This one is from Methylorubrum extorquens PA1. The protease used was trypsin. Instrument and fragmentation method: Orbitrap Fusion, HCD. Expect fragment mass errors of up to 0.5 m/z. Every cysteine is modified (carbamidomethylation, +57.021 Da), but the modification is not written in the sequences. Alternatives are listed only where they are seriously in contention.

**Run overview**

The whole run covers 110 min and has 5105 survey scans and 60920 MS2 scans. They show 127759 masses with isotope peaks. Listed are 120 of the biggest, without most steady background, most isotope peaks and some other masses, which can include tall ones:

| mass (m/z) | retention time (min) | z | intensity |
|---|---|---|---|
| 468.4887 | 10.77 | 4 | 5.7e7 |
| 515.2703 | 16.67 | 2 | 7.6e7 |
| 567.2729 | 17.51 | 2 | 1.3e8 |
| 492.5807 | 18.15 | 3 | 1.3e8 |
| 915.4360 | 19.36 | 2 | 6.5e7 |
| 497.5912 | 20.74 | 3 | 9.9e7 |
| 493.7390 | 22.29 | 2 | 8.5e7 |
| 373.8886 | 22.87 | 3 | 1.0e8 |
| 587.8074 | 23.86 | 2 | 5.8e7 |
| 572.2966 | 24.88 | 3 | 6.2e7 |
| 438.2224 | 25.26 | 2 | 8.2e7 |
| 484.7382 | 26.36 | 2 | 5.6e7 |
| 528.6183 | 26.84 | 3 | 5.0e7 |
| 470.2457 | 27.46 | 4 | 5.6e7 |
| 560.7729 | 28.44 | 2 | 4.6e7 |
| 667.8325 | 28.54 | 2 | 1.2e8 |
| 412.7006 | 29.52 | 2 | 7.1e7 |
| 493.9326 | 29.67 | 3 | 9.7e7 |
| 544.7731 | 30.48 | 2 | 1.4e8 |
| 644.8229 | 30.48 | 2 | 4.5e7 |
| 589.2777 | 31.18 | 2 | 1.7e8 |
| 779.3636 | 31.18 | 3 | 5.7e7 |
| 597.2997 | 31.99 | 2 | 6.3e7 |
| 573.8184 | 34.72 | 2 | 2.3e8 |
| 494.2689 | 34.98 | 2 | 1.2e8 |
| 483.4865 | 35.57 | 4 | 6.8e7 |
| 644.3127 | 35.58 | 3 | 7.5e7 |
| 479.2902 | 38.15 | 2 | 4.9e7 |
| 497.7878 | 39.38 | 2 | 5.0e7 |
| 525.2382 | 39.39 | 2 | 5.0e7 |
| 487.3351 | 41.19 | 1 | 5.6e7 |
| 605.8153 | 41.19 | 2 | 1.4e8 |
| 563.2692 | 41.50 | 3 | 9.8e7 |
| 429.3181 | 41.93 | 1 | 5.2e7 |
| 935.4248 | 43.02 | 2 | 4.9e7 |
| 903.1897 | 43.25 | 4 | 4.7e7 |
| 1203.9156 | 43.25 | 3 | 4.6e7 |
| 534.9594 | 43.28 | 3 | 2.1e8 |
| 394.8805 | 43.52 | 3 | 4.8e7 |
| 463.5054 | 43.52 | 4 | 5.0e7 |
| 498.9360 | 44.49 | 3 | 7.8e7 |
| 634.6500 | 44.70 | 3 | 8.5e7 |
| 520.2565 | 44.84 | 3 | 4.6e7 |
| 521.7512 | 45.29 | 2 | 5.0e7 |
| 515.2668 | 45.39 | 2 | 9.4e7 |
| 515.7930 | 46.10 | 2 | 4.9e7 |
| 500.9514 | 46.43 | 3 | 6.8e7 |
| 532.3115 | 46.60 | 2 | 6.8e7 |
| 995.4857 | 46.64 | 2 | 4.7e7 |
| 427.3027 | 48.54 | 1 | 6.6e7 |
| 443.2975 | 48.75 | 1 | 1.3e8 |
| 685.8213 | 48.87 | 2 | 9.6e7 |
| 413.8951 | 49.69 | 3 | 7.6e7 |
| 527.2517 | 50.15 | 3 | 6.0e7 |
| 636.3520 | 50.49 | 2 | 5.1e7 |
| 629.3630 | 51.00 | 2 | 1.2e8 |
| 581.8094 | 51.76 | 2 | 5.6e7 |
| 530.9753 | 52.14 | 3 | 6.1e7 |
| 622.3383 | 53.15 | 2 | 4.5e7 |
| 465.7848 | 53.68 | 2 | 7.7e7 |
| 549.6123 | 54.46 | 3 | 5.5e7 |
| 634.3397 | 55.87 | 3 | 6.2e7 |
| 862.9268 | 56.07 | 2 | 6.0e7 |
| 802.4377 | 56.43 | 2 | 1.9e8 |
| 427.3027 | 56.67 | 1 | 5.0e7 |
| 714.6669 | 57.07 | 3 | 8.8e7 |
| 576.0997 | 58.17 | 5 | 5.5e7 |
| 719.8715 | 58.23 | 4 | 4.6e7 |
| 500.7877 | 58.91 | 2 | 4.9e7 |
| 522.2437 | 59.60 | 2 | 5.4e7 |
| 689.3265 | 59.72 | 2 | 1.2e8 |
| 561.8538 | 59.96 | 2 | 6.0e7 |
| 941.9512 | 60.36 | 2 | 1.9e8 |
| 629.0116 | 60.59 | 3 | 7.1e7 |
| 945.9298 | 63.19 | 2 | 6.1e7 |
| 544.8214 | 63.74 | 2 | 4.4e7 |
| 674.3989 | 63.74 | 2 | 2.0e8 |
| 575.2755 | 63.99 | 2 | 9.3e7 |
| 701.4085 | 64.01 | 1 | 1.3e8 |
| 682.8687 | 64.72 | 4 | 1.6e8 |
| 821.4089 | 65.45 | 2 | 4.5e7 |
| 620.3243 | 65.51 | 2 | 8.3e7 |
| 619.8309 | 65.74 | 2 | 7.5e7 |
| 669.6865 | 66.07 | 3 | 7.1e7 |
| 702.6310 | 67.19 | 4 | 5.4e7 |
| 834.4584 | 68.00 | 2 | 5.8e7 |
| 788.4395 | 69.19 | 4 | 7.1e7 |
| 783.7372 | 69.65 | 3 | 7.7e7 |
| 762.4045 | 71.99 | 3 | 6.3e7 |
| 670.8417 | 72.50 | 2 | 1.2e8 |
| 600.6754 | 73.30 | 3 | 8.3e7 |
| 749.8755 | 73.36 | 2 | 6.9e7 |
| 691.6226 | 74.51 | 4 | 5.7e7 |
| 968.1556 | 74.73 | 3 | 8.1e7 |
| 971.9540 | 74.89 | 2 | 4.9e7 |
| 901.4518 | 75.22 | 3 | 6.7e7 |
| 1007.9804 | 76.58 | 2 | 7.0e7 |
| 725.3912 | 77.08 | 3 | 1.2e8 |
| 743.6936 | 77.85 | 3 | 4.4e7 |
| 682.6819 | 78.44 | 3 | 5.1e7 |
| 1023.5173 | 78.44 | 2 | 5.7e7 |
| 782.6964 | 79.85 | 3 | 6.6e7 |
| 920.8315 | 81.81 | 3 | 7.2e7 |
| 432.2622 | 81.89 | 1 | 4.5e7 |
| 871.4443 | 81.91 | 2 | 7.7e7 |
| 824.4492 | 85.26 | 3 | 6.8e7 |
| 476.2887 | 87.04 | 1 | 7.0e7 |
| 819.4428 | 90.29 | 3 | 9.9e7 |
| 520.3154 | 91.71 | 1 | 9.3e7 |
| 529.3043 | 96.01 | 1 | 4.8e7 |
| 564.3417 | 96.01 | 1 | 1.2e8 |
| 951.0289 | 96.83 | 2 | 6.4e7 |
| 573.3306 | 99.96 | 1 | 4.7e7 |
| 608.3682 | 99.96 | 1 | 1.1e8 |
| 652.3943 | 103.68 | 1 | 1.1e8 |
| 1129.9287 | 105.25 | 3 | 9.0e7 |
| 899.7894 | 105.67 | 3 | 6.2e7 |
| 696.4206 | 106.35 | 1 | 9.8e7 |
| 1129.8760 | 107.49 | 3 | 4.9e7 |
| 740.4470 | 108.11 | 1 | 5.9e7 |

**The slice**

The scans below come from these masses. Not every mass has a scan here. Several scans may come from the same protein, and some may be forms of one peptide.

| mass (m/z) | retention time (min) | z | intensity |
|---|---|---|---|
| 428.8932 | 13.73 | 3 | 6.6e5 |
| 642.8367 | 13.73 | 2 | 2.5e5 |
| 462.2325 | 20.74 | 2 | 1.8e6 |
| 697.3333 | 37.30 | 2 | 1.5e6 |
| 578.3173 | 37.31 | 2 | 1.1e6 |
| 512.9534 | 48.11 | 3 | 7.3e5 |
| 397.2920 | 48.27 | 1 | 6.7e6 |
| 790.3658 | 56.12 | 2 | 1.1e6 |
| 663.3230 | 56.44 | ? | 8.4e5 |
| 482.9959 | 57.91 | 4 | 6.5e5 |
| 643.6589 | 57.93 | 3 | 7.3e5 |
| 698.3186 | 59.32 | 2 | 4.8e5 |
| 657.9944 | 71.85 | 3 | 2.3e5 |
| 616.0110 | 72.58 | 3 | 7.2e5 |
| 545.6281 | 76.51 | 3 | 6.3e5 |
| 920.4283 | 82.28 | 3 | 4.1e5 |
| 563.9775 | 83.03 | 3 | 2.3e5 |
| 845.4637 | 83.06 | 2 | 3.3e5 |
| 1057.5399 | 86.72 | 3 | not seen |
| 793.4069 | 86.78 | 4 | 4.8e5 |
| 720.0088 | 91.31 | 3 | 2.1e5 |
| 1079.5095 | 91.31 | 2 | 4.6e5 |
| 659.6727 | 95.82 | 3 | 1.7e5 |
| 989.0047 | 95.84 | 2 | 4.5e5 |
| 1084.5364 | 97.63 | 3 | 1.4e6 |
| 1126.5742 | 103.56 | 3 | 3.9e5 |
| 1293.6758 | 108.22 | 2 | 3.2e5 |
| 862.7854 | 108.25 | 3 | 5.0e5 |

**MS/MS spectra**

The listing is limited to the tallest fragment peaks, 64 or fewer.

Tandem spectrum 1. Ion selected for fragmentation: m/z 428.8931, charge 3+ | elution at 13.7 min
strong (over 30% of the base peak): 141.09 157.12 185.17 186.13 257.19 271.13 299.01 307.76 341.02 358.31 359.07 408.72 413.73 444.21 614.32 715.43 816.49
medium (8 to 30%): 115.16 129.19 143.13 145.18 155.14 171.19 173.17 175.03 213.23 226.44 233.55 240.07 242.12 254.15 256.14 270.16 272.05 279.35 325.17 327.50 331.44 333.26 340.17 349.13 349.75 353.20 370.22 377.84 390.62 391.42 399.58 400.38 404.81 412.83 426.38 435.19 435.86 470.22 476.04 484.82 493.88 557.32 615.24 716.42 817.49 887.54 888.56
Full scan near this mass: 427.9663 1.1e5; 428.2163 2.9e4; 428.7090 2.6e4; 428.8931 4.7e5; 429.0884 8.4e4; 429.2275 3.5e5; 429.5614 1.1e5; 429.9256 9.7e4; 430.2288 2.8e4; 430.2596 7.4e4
Annotated peaks: y1 at 175.03, y3 at 333.26, y4 at 470.22, y5 at 557.32, y5++ at 279.35, y6 at 614.32, y6++ at 307.76, y7 at 715.43, y7++ at 358.31, y8 at 816.49, y9 at 887.54, y9++ at 444.21, y10++ at 493.88, b2 at 115.16, b3 at 186.13, y1-H2O at 157.12, y6 13C at 615.24, y7 13C at 716.42, y8 13C at 817.49
Match: GGALVATTGSHTGR [secure, 99%]

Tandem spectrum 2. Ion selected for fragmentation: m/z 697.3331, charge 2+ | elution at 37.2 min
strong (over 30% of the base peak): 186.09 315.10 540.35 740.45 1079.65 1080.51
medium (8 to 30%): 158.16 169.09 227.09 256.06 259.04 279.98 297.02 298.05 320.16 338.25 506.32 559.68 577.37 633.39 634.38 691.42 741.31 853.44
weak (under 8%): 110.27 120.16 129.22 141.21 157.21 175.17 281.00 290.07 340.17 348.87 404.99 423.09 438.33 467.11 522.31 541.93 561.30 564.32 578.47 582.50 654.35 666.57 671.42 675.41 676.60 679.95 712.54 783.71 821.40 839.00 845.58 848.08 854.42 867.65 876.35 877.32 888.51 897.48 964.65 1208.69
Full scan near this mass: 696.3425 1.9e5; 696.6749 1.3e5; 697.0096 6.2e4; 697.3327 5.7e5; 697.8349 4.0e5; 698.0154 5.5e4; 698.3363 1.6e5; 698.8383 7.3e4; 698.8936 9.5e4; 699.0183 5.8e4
Annotated peaks: y1 at 175.17, y4 at 506.32, y5 at 577.37, y6 at 740.45, y7 at 853.44, y9 at 1079.65, y9++ at 540.35, y10 at 1208.69, b2 at 186.09, b3 at 315.10, b6 at 654.35, b8 at 888.51, y1-H2O at 157.21, y8-H2O at 964.65, b2-NH3 at 169.09, b3-H2O at 297.02, b3-NH3 at 298.05, a2 or y1-NH3 at 158.16, y5 13C at 578.47, y6 13C at 741.31, y7 13C at 854.42, y9 13C at 1080.51
Match: NAEPEIYATTER [secure, 99%]

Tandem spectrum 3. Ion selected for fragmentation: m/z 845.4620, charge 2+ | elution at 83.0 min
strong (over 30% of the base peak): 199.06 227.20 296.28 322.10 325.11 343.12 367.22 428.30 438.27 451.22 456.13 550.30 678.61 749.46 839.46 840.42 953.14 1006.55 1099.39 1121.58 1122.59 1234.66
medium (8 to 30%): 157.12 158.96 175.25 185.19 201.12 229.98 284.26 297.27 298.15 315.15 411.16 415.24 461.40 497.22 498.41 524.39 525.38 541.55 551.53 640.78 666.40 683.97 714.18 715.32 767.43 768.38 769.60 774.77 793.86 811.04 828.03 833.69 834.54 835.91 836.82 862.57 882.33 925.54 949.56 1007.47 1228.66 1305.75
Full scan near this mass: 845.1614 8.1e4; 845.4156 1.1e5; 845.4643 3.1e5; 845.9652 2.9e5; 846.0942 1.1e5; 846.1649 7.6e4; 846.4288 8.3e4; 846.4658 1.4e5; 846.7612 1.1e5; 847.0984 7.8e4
Annotated peaks: y1 at 175.25, y2 at 322.10, y3 at 451.22, y4 at 550.30, y6 at 749.46, y7 at 862.57, y8 at 949.56, y9 at 1006.55, y10 at 1121.58, y11 at 1234.66, y12 at 1305.75, b2 at 227.20, y1-H2O at 157.12, b3-H2O at 296.28, b4-H2O at 367.22, b5-H2O at 438.27, b7-H2O at 666.40, a2 at 199.06, a5 at 428.30, y9 13C at 1007.47, y10 13C at 1122.59
Match: LLSAALDGSLAQVEFR [secure, 99%]

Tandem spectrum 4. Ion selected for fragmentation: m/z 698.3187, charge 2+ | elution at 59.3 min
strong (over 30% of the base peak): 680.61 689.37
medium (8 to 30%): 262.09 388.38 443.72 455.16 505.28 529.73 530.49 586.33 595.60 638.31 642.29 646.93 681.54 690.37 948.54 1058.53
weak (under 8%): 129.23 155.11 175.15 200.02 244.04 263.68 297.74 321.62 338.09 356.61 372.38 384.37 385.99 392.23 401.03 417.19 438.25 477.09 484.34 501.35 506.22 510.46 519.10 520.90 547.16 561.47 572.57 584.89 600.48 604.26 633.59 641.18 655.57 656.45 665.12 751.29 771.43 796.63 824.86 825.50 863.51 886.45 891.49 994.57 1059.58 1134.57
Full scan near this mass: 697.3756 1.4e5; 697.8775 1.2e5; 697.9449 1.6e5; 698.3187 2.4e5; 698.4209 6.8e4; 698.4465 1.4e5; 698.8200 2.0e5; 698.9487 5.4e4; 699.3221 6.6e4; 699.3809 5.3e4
Annotated peaks: y1 at 175.15, y2 at 262.09, y4 at 505.28, y5 at 642.29, y6 at 771.43, y7 at 886.45, y7++ at 443.72, y8++ at 501.35, y9 at 1058.53, y9++ at 529.73, y10++ at 586.33, b3 at 338.09, b5 at 510.46, b8 at 891.49, b9 at 948.54, b10 at 1134.57, precursor-H2O++ at 689.37, y4 13C at 506.22, y9 13C at 1059.58
Match: [-17.0265]-QLIGDDEHGWSR [secure, 99%]

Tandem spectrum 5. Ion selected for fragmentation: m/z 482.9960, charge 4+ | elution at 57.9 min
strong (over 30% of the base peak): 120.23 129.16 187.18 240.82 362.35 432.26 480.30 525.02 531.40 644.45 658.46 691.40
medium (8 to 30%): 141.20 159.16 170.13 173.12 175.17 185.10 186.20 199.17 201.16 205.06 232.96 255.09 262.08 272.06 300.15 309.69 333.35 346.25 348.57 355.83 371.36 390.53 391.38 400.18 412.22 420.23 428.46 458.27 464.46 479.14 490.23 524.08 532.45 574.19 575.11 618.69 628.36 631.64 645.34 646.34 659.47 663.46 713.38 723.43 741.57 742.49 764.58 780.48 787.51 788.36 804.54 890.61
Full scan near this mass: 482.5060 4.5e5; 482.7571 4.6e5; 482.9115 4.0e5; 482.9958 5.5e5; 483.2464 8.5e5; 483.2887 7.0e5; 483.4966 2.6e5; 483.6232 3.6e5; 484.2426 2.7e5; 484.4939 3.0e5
Annotated peaks: y1 at 175.17, y4 at 480.30, y4++ at 240.82, y7 at 723.43, y7++ at 362.35, y8 at 780.48, y9++ at 464.46, b6 at 646.34, b6-H2O at 628.36, immonium F at 120.23
Match: GKELFAQDLFGGADPAHR [secure, 99%]

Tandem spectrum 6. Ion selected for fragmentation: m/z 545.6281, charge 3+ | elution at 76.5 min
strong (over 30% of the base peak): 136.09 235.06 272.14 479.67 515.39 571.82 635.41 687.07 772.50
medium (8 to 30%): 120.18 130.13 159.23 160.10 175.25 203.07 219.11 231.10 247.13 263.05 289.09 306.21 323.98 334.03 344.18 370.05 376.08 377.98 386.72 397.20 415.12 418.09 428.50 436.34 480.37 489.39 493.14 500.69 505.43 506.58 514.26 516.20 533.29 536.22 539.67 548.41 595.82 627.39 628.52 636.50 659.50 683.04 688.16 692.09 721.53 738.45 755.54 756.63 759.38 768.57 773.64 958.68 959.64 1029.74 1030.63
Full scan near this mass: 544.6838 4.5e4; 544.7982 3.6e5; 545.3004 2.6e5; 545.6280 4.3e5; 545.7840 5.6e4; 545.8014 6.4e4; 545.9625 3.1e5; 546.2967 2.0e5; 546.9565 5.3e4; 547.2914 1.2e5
Annotated peaks: y1 at 175.25, y4 at 548.41, y5 at 635.41, y6 at 772.50, y6++ at 386.72, y7 at 958.68, y7++ at 479.67, y8 at 1029.74, y8++ at 515.39, y8+++ at 344.18, y9++ at 571.82, y11++ at 687.07, y12++ at 768.57, b2 at 263.05, b4 at 493.14, b8++ at 500.69, a2 at 235.06, immonium F at 120.18, immonium Y at 136.09, immonium W at 159.23, y6 13C at 773.64, y7 13C at 959.64, y8 13C at 1030.63
Match: VYTELAWHSLFIR [secure, 99%]

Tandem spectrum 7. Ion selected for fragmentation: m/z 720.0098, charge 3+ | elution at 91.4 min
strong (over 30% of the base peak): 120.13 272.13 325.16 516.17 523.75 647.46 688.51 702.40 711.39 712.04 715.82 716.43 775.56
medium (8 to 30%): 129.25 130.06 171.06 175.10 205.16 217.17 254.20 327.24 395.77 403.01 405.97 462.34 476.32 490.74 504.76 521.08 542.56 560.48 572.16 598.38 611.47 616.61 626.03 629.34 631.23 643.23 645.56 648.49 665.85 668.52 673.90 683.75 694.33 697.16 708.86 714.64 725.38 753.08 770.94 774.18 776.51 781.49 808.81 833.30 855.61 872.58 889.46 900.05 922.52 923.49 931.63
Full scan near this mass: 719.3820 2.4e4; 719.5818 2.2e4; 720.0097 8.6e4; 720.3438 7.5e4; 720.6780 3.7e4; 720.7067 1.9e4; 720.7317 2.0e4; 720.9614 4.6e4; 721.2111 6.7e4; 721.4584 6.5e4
Annotated peaks: y1 at 175.10, y5 at 647.46, y7 at 775.56, y8 at 922.52, b2 at 171.06, y5-H2O at 629.34, b4-H2O at 325.16, b14-H2O++ at 712.04, b3-H2O or y2-H2O at 254.20, y2 or b3 at 272.13, immonium F at 120.13, y5 13C at 648.49, y7 13C at 776.51
Match: GLTAPEATFSTCFGAPFMPR [probable, 90%]

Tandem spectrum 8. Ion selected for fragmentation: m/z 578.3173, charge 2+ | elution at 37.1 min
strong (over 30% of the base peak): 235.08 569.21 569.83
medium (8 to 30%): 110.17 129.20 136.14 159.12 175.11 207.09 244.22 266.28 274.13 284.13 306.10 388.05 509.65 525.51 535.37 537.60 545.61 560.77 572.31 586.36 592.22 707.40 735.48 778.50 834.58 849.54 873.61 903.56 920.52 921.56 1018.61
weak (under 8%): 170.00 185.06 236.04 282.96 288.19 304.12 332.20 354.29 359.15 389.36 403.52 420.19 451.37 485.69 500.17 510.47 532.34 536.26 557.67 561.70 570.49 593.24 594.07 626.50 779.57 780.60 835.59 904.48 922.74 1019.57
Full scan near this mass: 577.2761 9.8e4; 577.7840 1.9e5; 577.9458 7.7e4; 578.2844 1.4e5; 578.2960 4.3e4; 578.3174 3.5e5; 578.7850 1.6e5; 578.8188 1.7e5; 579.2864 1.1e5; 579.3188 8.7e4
Annotated peaks: y1 at 175.11, y2 at 288.19, y5 at 572.31, y6 at 735.48, y7 at 834.58, y8 at 921.56, y9 at 1018.61, b2 at 235.08, y8-H2O at 903.56, b3-H2O at 304.12, a2 at 207.09, precursor-H2O++ at 569.21, immonium Y at 136.14, y7 13C at 835.59, y8 13C at 922.74, y9 13C at 1019.57
Match: HPSVYGNLLR [secure, 99%]

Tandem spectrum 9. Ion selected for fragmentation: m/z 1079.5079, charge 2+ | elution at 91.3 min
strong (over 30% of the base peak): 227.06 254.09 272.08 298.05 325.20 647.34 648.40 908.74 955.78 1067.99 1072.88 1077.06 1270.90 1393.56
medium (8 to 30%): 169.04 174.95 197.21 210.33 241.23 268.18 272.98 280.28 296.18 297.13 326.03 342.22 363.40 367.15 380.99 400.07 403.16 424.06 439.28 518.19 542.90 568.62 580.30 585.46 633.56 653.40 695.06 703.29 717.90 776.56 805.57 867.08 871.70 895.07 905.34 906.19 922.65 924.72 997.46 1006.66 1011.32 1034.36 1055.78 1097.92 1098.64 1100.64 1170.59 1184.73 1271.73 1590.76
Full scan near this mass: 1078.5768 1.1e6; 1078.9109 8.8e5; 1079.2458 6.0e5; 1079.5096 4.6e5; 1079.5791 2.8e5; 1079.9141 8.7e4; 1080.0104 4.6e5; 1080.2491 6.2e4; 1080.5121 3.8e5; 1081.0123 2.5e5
The same neutral mass as scan 7, in a different charge state and at about the same time. Shared peaks include that scan's y1, y5 and y8.
Annotated peaks: y1 at 174.95, y3 at 403.16, y5 at 647.34, y8 at 922.65, y11 at 1270.90, y16++ at 908.74, y8-NH3 at 905.34, b4-H2O at 325.20, b16-H2O at 1590.76, b3-H2O or y2-H2O at 254.09, y2 or b3 at 272.08, y8-NH3 13C at 906.19, y11 13C at 1271.73
Match: GLTAPEATFSTCFGAPFMPR [probable, 90%]

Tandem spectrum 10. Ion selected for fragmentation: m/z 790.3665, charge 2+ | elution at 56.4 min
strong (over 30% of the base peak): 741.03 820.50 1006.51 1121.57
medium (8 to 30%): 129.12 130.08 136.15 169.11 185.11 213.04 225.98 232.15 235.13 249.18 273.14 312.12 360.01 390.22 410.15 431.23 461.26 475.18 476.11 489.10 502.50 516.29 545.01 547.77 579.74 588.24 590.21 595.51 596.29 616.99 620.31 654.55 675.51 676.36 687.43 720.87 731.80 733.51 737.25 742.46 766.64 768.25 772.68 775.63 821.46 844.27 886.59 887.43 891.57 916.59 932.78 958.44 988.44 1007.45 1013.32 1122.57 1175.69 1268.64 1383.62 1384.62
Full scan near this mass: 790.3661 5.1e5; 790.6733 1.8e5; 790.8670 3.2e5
Annotated peaks: y3 at 390.22, y5 at 620.31, y6 at 733.51, y7 at 820.50, y8 at 891.57, y9 at 1006.51, y10 at 1121.57, y11 at 1268.64, y12 at 1383.62, y13++ at 741.03, b3 at 312.12, a2 at 169.11, a4 at 431.23, y7 13C at 821.46, y9 13C at 1007.45, y10 13C at 1122.57, y12 13C at 1384.62
Match: VPDFDDASLTENTR [secure, 99%]

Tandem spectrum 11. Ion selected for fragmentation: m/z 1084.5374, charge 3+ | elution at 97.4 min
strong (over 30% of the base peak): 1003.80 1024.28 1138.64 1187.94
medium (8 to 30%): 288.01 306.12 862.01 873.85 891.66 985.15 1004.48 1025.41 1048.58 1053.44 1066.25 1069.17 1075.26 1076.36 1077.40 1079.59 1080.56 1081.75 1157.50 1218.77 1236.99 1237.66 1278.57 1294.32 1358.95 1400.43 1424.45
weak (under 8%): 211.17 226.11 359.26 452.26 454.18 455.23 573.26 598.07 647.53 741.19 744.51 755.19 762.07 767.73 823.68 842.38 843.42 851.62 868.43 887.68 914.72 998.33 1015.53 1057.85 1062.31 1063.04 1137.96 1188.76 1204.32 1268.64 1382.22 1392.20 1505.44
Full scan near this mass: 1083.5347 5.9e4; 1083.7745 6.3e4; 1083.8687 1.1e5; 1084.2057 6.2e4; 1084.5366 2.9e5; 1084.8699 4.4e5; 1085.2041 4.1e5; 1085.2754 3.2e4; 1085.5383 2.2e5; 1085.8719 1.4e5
Annotated peaks: y8 at 891.66, y11 at 1268.64, y15++ at 868.43, y18++ at 1024.28, y19++ at 1081.75, y20++ at 1137.96, y21++ at 1187.94, y22++ at 1236.99, y23++ at 1294.32, y24++ at 1358.95, y25++ at 1424.45, b3 at 306.12, b19++ at 1066.25, b3-H2O at 288.01
Match: FGTVMENVVIDPLTRVPDFDDASLTENTR [secure, 99%]

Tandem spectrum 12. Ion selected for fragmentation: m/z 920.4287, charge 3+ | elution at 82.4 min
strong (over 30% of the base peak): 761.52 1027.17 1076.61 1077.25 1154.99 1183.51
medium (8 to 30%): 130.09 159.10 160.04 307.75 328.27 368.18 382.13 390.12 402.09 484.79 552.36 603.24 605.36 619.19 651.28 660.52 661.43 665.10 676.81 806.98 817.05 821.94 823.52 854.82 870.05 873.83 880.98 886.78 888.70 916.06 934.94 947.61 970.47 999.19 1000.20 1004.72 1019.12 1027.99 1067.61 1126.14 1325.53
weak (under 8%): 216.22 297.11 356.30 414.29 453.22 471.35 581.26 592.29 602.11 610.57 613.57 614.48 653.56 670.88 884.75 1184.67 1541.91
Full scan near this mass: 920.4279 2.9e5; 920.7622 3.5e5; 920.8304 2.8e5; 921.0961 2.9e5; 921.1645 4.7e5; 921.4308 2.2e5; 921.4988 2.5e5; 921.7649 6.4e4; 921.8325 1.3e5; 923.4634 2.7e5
Annotated peaks: y4 at 390.12, y7 at 603.24, y8 at 660.52, y9 at 761.52, y10 at 947.61, y11 at 1004.72, y13++ at 610.57, b11++ at 665.10, y5-H2O at 471.35, immonium W at 159.10, y8 13C at 661.43
Match: ELMAEHGVDCWLVNTGWTGGGVGTGR [probable, 90%]

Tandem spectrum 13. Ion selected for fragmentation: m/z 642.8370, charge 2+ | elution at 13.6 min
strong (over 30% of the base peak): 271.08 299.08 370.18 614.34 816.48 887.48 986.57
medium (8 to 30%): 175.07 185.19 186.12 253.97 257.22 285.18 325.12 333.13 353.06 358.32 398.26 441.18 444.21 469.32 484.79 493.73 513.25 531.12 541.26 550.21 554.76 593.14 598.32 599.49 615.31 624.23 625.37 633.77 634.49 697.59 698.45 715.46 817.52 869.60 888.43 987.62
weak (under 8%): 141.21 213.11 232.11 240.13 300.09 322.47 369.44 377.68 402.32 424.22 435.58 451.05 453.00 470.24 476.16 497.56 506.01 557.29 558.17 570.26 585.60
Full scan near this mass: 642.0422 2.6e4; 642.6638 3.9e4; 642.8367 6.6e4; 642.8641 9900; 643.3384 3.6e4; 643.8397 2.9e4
Same neutral mass as scan 1, at another charge and at about the same time. Shared peaks include scan 1's y5, y6, y7, y7++, y8, y9, y9++ and y10++.
Annotated peaks: y1 at 175.07, y2 at 232.11, y3 at 333.13, y4 at 470.24, y5 at 557.29, y6 at 614.34, y7 at 715.46, y7++ at 358.32, y8 at 816.48, y9 at 887.48, y9++ at 444.21, y10 at 986.57, y10++ at 493.73, b3 at 186.12, b4 at 299.08, b5 at 398.26, b6 at 469.32, b7 at 570.26, precursor-H2O++ at 633.77, y6 13C at 615.31, y8 13C at 817.52, y9 13C at 888.43, y10 13C at 987.62
Match: GGALVATTGSHTGR [secure, 99%]

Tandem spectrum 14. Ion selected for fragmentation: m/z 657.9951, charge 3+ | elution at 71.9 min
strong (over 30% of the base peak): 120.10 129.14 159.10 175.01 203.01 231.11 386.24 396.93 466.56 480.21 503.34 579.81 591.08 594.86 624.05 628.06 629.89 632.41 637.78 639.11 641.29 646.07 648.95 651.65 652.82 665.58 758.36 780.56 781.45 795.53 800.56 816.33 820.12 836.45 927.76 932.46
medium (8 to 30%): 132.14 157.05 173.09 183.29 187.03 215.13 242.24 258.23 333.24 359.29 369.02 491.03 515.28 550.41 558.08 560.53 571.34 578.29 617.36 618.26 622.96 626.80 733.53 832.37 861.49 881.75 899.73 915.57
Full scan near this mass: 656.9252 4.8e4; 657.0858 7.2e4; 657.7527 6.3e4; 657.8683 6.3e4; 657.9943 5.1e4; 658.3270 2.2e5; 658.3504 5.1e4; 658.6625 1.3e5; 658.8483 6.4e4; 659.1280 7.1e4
Annotated peaks: y1 at 175.01, y4 at 480.21, y8 at 780.56, b5 at 618.26, b8 at 932.46, b15++ at 795.53, b17++ at 899.73, y1-H2O or y2++ at 157.05, y11++ or y5-NH3 at 578.29, immonium F at 120.10
Match: [+43.0058]-GKELFAQDLFGGADPAHR [outside chance, 30%]

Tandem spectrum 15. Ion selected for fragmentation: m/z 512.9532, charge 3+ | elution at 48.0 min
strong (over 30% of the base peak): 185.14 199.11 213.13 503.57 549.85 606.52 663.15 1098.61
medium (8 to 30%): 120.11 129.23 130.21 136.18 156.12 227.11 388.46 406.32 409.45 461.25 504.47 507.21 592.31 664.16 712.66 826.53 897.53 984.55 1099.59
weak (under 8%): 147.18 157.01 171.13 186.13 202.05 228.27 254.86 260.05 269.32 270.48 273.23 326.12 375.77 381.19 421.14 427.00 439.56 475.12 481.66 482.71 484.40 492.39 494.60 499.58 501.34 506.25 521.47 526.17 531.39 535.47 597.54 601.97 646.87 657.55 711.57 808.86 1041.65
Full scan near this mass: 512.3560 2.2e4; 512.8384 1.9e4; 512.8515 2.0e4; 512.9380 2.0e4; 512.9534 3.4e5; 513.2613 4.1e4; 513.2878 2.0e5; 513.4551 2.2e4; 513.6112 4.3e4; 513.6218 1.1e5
Annotated peaks: y1 at 147.18, y3 at 406.32, y5 at 592.31, y7 at 826.53, y8 at 897.53, y9 at 984.55, y10 at 1041.65, y10++ at 521.47, y11 at 1098.61, y11++ at 549.85, y12++ at 606.52, y13++ at 663.15, y14++ at 712.66, b2 at 213.13, b8 at 711.57, a2 at 185.14, y1-H2O or y2-H2O++ at 129.23, precursor-H2O+++ at 507.21, immonium Y at 136.18, y11 13C at 1099.59
Match: IVLIGGSAYAGEMKK [secure, 99%]

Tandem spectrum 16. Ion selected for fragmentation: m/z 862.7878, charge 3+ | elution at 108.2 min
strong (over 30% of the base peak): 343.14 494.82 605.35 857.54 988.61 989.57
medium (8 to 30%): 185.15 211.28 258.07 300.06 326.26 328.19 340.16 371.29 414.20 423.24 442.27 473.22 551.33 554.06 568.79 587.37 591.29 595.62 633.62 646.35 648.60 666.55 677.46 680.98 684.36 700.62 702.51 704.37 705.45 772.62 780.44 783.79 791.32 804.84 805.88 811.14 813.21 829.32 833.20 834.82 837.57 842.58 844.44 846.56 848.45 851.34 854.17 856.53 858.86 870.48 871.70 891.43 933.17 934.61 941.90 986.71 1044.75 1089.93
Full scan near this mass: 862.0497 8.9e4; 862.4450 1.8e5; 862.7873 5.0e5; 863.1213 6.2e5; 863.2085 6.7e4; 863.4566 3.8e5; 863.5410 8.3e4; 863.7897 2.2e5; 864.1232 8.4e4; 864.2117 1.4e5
Annotated peaks: y3 at 343.14, y8 at 891.43, y9 at 988.61, y9++ at 494.82, y10++ at 551.33, y14++ at 772.62, b4 at 371.29, b5 at 442.27, b6 at 605.35, b7 at 704.37, b16++ at 848.45, a5 at 414.20, b7 13C at 705.45, y9 13C at 989.57
Match: ADLAAYVPELTIIDLPSFQADPAR [secure, 98%]

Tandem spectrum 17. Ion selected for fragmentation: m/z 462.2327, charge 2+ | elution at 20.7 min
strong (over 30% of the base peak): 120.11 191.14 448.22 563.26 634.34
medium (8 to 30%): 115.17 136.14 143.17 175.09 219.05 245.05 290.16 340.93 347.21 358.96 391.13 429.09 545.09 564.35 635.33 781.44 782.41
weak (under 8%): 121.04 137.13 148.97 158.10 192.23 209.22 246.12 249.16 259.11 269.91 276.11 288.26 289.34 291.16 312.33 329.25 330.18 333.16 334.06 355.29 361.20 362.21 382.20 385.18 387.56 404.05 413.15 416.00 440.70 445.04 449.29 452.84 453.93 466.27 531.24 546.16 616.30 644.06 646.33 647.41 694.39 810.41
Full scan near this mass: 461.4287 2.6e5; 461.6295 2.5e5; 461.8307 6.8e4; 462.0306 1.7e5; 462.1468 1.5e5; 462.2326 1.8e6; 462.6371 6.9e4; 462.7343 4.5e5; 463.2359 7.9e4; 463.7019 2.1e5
Annotated peaks: y1 at 175.09, y2 at 276.11, y3 at 347.21, y4 at 448.22, y5 at 563.26, y6 at 634.34, y7 at 781.44, y7++ at 391.13, b2 at 143.17, b3 at 290.16, b4 at 361.20, y1-NH3 at 158.10, y2-NH3 at 259.11, y3-H2O at 329.25, y3-NH3 at 330.18, y6-H2O at 616.30, a2 at 115.17, a4 at 333.16, immonium F at 120.11, y4 13C at 449.29, y5 13C at 564.35, y6 13C at 635.33, y7 13C at 782.41
Match: AAFADTATR [secure, 99%]

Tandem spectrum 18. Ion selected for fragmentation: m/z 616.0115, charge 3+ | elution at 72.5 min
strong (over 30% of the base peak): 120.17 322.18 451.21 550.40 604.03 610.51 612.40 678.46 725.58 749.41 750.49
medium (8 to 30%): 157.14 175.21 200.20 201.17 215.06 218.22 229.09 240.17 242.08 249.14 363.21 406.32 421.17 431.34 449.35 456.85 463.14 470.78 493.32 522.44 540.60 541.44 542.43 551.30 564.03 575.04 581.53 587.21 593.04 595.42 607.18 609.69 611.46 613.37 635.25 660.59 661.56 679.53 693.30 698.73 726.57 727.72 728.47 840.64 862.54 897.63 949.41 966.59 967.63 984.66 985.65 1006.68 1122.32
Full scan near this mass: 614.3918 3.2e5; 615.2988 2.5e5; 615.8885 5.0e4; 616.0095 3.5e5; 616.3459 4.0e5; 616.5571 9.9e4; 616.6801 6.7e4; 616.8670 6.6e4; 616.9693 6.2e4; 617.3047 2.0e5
Relative to scan 3, the neutral mass is about 156.10 Da heavier. Recurring here: that scan's y1, y2, y3, y4, y6, y7 and y9.
Annotated peaks: y1 at 175.21, y2 at 322.18, y3 at 451.21, y4 at 550.40, y5 at 678.46, y6 at 749.41, y7 at 862.54, y9 at 1006.68, b5 at 541.44, b6 at 612.40, b7 at 725.58, b7++ at 363.21, b8 at 840.64, b9 at 897.63, b9++ at 449.35, b10 at 984.66, b14++ at 698.73, y1-H2O at 157.14, b6-NH3 at 595.42, b10-H2O at 966.59, b11-H2O++ at 540.60, immonium F at 120.17, y4 13C at 551.30, b6 13C at 613.37, b7 13C at 726.57, y6 13C at 750.49, b10-H2O 13C at 967.63
Match: RLLSAALDGSLAQVEFR [secure, 99%]

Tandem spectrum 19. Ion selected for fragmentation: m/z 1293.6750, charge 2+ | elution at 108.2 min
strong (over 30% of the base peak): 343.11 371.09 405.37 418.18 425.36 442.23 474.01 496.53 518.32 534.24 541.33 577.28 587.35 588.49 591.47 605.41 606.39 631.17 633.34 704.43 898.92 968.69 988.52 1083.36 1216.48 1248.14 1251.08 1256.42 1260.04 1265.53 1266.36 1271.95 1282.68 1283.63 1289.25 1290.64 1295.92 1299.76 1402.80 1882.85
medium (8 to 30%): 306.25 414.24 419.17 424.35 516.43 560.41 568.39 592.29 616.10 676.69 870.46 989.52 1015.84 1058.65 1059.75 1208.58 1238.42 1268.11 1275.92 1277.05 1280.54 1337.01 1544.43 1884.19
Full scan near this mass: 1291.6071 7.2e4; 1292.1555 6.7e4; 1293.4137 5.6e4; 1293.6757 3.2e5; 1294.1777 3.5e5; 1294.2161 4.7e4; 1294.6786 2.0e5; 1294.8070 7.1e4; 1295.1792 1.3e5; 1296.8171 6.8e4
The same neutral mass as scan 16, at another charge and at about the same time. Recurring here: scan 16's b4, b5, b6, b7, y3 and y9.
Annotated peaks: y3 at 343.11, y9 at 988.52, y11 at 1216.48, y17 at 1882.85, b4 at 371.09, b5 at 442.23, b6 at 605.41, b7 at 704.43, b5-H2O at 424.35, b6-H2O at 587.35, a5 at 414.24, a6 at 577.28, b6 13C at 606.39, y9 13C at 989.52
Match: ADLAAYVPELTIIDLPSFQADPAR [probable, 90%]

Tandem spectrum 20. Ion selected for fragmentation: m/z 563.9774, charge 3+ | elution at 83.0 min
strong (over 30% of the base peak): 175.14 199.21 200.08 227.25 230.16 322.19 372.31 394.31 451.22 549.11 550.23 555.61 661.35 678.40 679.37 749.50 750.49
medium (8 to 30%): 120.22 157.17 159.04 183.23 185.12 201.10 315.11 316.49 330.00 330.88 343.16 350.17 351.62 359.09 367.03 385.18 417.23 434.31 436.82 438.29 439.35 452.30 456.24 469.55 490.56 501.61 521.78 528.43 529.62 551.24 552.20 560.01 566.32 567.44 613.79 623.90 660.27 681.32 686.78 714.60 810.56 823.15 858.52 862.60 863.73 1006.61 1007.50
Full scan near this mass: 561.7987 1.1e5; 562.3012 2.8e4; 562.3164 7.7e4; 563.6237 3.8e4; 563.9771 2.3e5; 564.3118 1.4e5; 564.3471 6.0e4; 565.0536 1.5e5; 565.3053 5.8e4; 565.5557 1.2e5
The same neutral mass as scan 3, in a different charge state and at about the same time. The peaks in common include scan 3's b2, y1, y2, y3, y4, y6, y7 and y9.
Annotated peaks: y1 at 175.14, y2 at 322.19, y3 at 451.22, y4 at 550.23, y5 at 678.40, y6 at 749.50, y7 at 862.60, y9 at 1006.61, b2 at 227.25, b4 at 385.18, b5 at 456.24, y5-NH3 at 661.35, b5-H2O at 438.29, a2 at 199.21, immonium F at 120.22, y3 13C at 452.30, y4 13C at 551.24, y5 13C at 679.37, y6 13C at 750.49, y9 13C at 1007.50
Match: LLSAALDGSLAQVEFR [secure, 99%]

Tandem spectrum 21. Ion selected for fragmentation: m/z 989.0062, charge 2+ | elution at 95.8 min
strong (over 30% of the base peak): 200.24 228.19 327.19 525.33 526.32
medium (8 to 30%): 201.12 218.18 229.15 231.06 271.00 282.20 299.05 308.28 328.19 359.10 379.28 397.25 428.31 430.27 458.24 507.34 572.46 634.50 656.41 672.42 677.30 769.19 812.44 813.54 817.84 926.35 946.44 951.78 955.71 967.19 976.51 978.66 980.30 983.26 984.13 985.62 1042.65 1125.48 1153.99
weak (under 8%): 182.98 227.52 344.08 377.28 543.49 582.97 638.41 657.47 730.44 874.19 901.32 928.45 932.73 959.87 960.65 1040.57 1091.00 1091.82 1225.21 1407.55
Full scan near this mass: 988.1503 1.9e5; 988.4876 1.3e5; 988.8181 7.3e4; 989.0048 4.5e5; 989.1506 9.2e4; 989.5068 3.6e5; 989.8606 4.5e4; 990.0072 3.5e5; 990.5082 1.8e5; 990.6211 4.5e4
Annotated peaks: y2 at 218.18, y4 at 428.31, y5 at 525.33, y6 at 656.41, y8 at 812.44, b2 at 228.19, b3 at 327.19, b4 at 458.24, b6 at 672.42, y5-H2O at 507.34, y6-H2O at 638.41, a2 at 200.24, a4 at 430.27, precursor-H2O++ at 980.30, y5 13C at 526.32, y6 13C at 657.47
Match: NIVMLTCDAFGVMPPIAK [secure, 99%]

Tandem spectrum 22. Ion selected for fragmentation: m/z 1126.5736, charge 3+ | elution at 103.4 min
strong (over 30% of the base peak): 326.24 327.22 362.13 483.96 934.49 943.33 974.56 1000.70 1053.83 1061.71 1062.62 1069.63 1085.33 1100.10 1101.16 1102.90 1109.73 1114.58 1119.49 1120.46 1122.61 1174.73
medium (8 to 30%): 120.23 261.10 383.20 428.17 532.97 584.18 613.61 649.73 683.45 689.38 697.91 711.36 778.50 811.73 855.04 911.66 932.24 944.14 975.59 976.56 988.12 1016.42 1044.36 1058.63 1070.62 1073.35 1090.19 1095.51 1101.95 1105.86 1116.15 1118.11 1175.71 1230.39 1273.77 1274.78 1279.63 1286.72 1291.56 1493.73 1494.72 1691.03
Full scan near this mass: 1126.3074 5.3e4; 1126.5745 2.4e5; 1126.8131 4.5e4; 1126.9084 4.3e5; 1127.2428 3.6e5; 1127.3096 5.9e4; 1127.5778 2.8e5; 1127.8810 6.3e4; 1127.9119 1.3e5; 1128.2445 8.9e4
Annotated peaks: y2 at 261.10, y3 at 362.13, y6 at 778.50, y8 at 974.56, y9 at 1061.71, y10 at 1174.73, y11 at 1273.77, y17++ at 943.33, b9 at 1069.63, b10++ at 584.18, b12++ at 697.91, b13 at 1493.73, b20++ at 1102.90, immonium F at 120.23, y8 13C at 975.59, b9 13C at 1070.62, y10 13C at 1175.71, y11 13C at 1274.78, b13 13C at 1494.72
Match: RDPYFGFSVPVEVPGVETQVLSPVETWTNK [probable, 90%]

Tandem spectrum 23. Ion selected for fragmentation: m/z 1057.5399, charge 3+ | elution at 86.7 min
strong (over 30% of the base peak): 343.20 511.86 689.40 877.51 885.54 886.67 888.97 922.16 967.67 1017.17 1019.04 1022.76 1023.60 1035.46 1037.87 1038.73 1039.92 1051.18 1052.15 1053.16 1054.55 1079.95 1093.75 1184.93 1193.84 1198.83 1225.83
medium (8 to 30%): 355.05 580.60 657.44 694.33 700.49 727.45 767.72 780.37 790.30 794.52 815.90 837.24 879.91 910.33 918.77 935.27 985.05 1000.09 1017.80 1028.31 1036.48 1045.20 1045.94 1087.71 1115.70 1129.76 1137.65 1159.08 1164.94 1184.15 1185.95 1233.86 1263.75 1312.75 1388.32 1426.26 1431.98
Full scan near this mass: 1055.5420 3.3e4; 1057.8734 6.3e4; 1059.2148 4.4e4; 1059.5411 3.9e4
Annotated peaks: y3 at 343.20, y7 at 885.54, y8 at 1022.76, y8++ at 511.86, y11 at 1263.75, y21++ at 1115.70, y22++ at 1184.15, y24+++ at 837.24, y8 13C at 1023.60
Match: TIGEFNAAHGPEAIGLTDLAAVHWNLEAPR [probable, 90%]

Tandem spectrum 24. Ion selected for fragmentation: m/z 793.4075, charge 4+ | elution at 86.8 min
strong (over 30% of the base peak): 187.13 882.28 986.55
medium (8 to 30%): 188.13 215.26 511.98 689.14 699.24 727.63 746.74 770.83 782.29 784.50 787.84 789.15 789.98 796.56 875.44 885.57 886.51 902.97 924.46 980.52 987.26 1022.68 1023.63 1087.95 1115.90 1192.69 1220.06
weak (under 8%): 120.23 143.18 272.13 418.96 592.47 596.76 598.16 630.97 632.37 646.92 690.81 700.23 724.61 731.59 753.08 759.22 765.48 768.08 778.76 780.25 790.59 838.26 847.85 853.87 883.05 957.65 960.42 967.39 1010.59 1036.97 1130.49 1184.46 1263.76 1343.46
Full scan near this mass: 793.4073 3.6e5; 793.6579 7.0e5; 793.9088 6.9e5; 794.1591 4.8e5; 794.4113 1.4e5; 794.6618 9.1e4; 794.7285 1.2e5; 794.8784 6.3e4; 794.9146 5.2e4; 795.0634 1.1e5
The same neutral mass as scan 23, in a different charge state and at about the same time. The peaks in common include that scan's y7, y8, y8++, y11, y21++ and y22++.
Annotated peaks: y6 at 699.24, y7 at 885.57, y8 at 1022.68, y8++ at 511.98, y10 at 1192.69, y11 at 1263.76, y11++ at 632.37, y12++ at 689.14, y13++ at 746.74, y15++ at 853.87, y16++ at 882.28, y21++ at 1115.90, y22++ at 1184.46, y23++ at 1220.06, y25+++ at 875.44, y28+++ at 986.55, b2 at 215.26, b15-H2O++ at 724.61, a2 at 187.13, y26+++ or b9-NH3 at 924.46, b10-H2O or y28-H2O+++ at 980.52, precursor-H2O++++ at 789.15, immonium F at 120.23
Match: TIGEFNAAHGPEAIGLTDLAAVHWNLEAPR [secure, 99%]

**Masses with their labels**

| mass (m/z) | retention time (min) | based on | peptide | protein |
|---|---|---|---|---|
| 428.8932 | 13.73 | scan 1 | GGALVATTGSHTGR | pckA |
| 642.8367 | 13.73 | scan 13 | GGALVATTGSHTGR | pckA |
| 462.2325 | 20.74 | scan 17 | AAFADTATR | pckA |
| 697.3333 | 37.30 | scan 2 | NAEPEIYATTER | pckA |
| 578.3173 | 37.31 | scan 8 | HPSVYGNLLR | pckA |
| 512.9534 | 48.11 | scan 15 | IVLIGGSAYAGEMKK | pckA |
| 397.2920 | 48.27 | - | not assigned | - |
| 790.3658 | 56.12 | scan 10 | VPDFDDASLTENTR | pckA |
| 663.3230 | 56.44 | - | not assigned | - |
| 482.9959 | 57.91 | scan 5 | GKELFAQDLFGGADPAHR | pckA |
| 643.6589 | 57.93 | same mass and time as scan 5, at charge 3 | GKELFAQDLFGGADPAHR | pckA |
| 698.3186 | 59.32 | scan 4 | [-17.0265]-QLIGDDEHGWSR | pckA |
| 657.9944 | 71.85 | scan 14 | [+43.0058]-GKELFAQDLFGGADPAHR (only a guess) | pckA, if the peptide is right |
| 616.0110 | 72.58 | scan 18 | RLLSAALDGSLAQVEFR | pckA |
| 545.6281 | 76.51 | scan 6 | VYTELAWHSLFIR | pckA |
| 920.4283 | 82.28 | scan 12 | ELMAEHGVDCWLVNTGWTGGGVGTGR | pckA |
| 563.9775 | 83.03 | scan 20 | LLSAALDGSLAQVEFR | pckA |
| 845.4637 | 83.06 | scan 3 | LLSAALDGSLAQVEFR | pckA |
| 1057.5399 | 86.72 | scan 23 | TIGEFNAAHGPEAIGLTDLAAVHWNLEAPR | pckA |
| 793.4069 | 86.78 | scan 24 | TIGEFNAAHGPEAIGLTDLAAVHWNLEAPR | pckA |
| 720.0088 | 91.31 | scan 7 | GLTAPEATFSTCFGAPFMPR | pckA |
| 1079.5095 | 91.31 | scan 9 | GLTAPEATFSTCFGAPFMPR | pckA |
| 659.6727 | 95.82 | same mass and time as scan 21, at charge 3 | NIVMLTCDAFGVMPPIAK | pckA |
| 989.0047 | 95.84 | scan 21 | NIVMLTCDAFGVMPPIAK | pckA |
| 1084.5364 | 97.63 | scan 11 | FGTVMENVVIDPLTRVPDFDDASLTENTR | pckA |
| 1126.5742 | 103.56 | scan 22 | RDPYFGFSVPVEVPGVETQVLSPVETWTNK | pckA |
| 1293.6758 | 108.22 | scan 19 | ADLAAYVPELTIIDLPSFQADPAR | pckA |
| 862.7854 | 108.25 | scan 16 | ADLAAYVPELTIIDLPSFQADPAR | pckA |

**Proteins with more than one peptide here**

- Scans 1, 2, 3, 4, 5, 6, 7, 8, 9, 10, 11, 12, 13, 15, 16, 17, 18, 19, 20, 21, 22, 23 and 24: 18 peptides of Phosphoenolpyruvate carboxykinase (ATP) (pckA, A9W382, Methylorubrum extorquens). These scans cover residues 3-32, 48-61, 104-121, 126-138, 147-170, 187-201, 254-265, 285-325, 347-364, 388-443 and 452-507 of its 539 residues. Scan 14 may belong here too.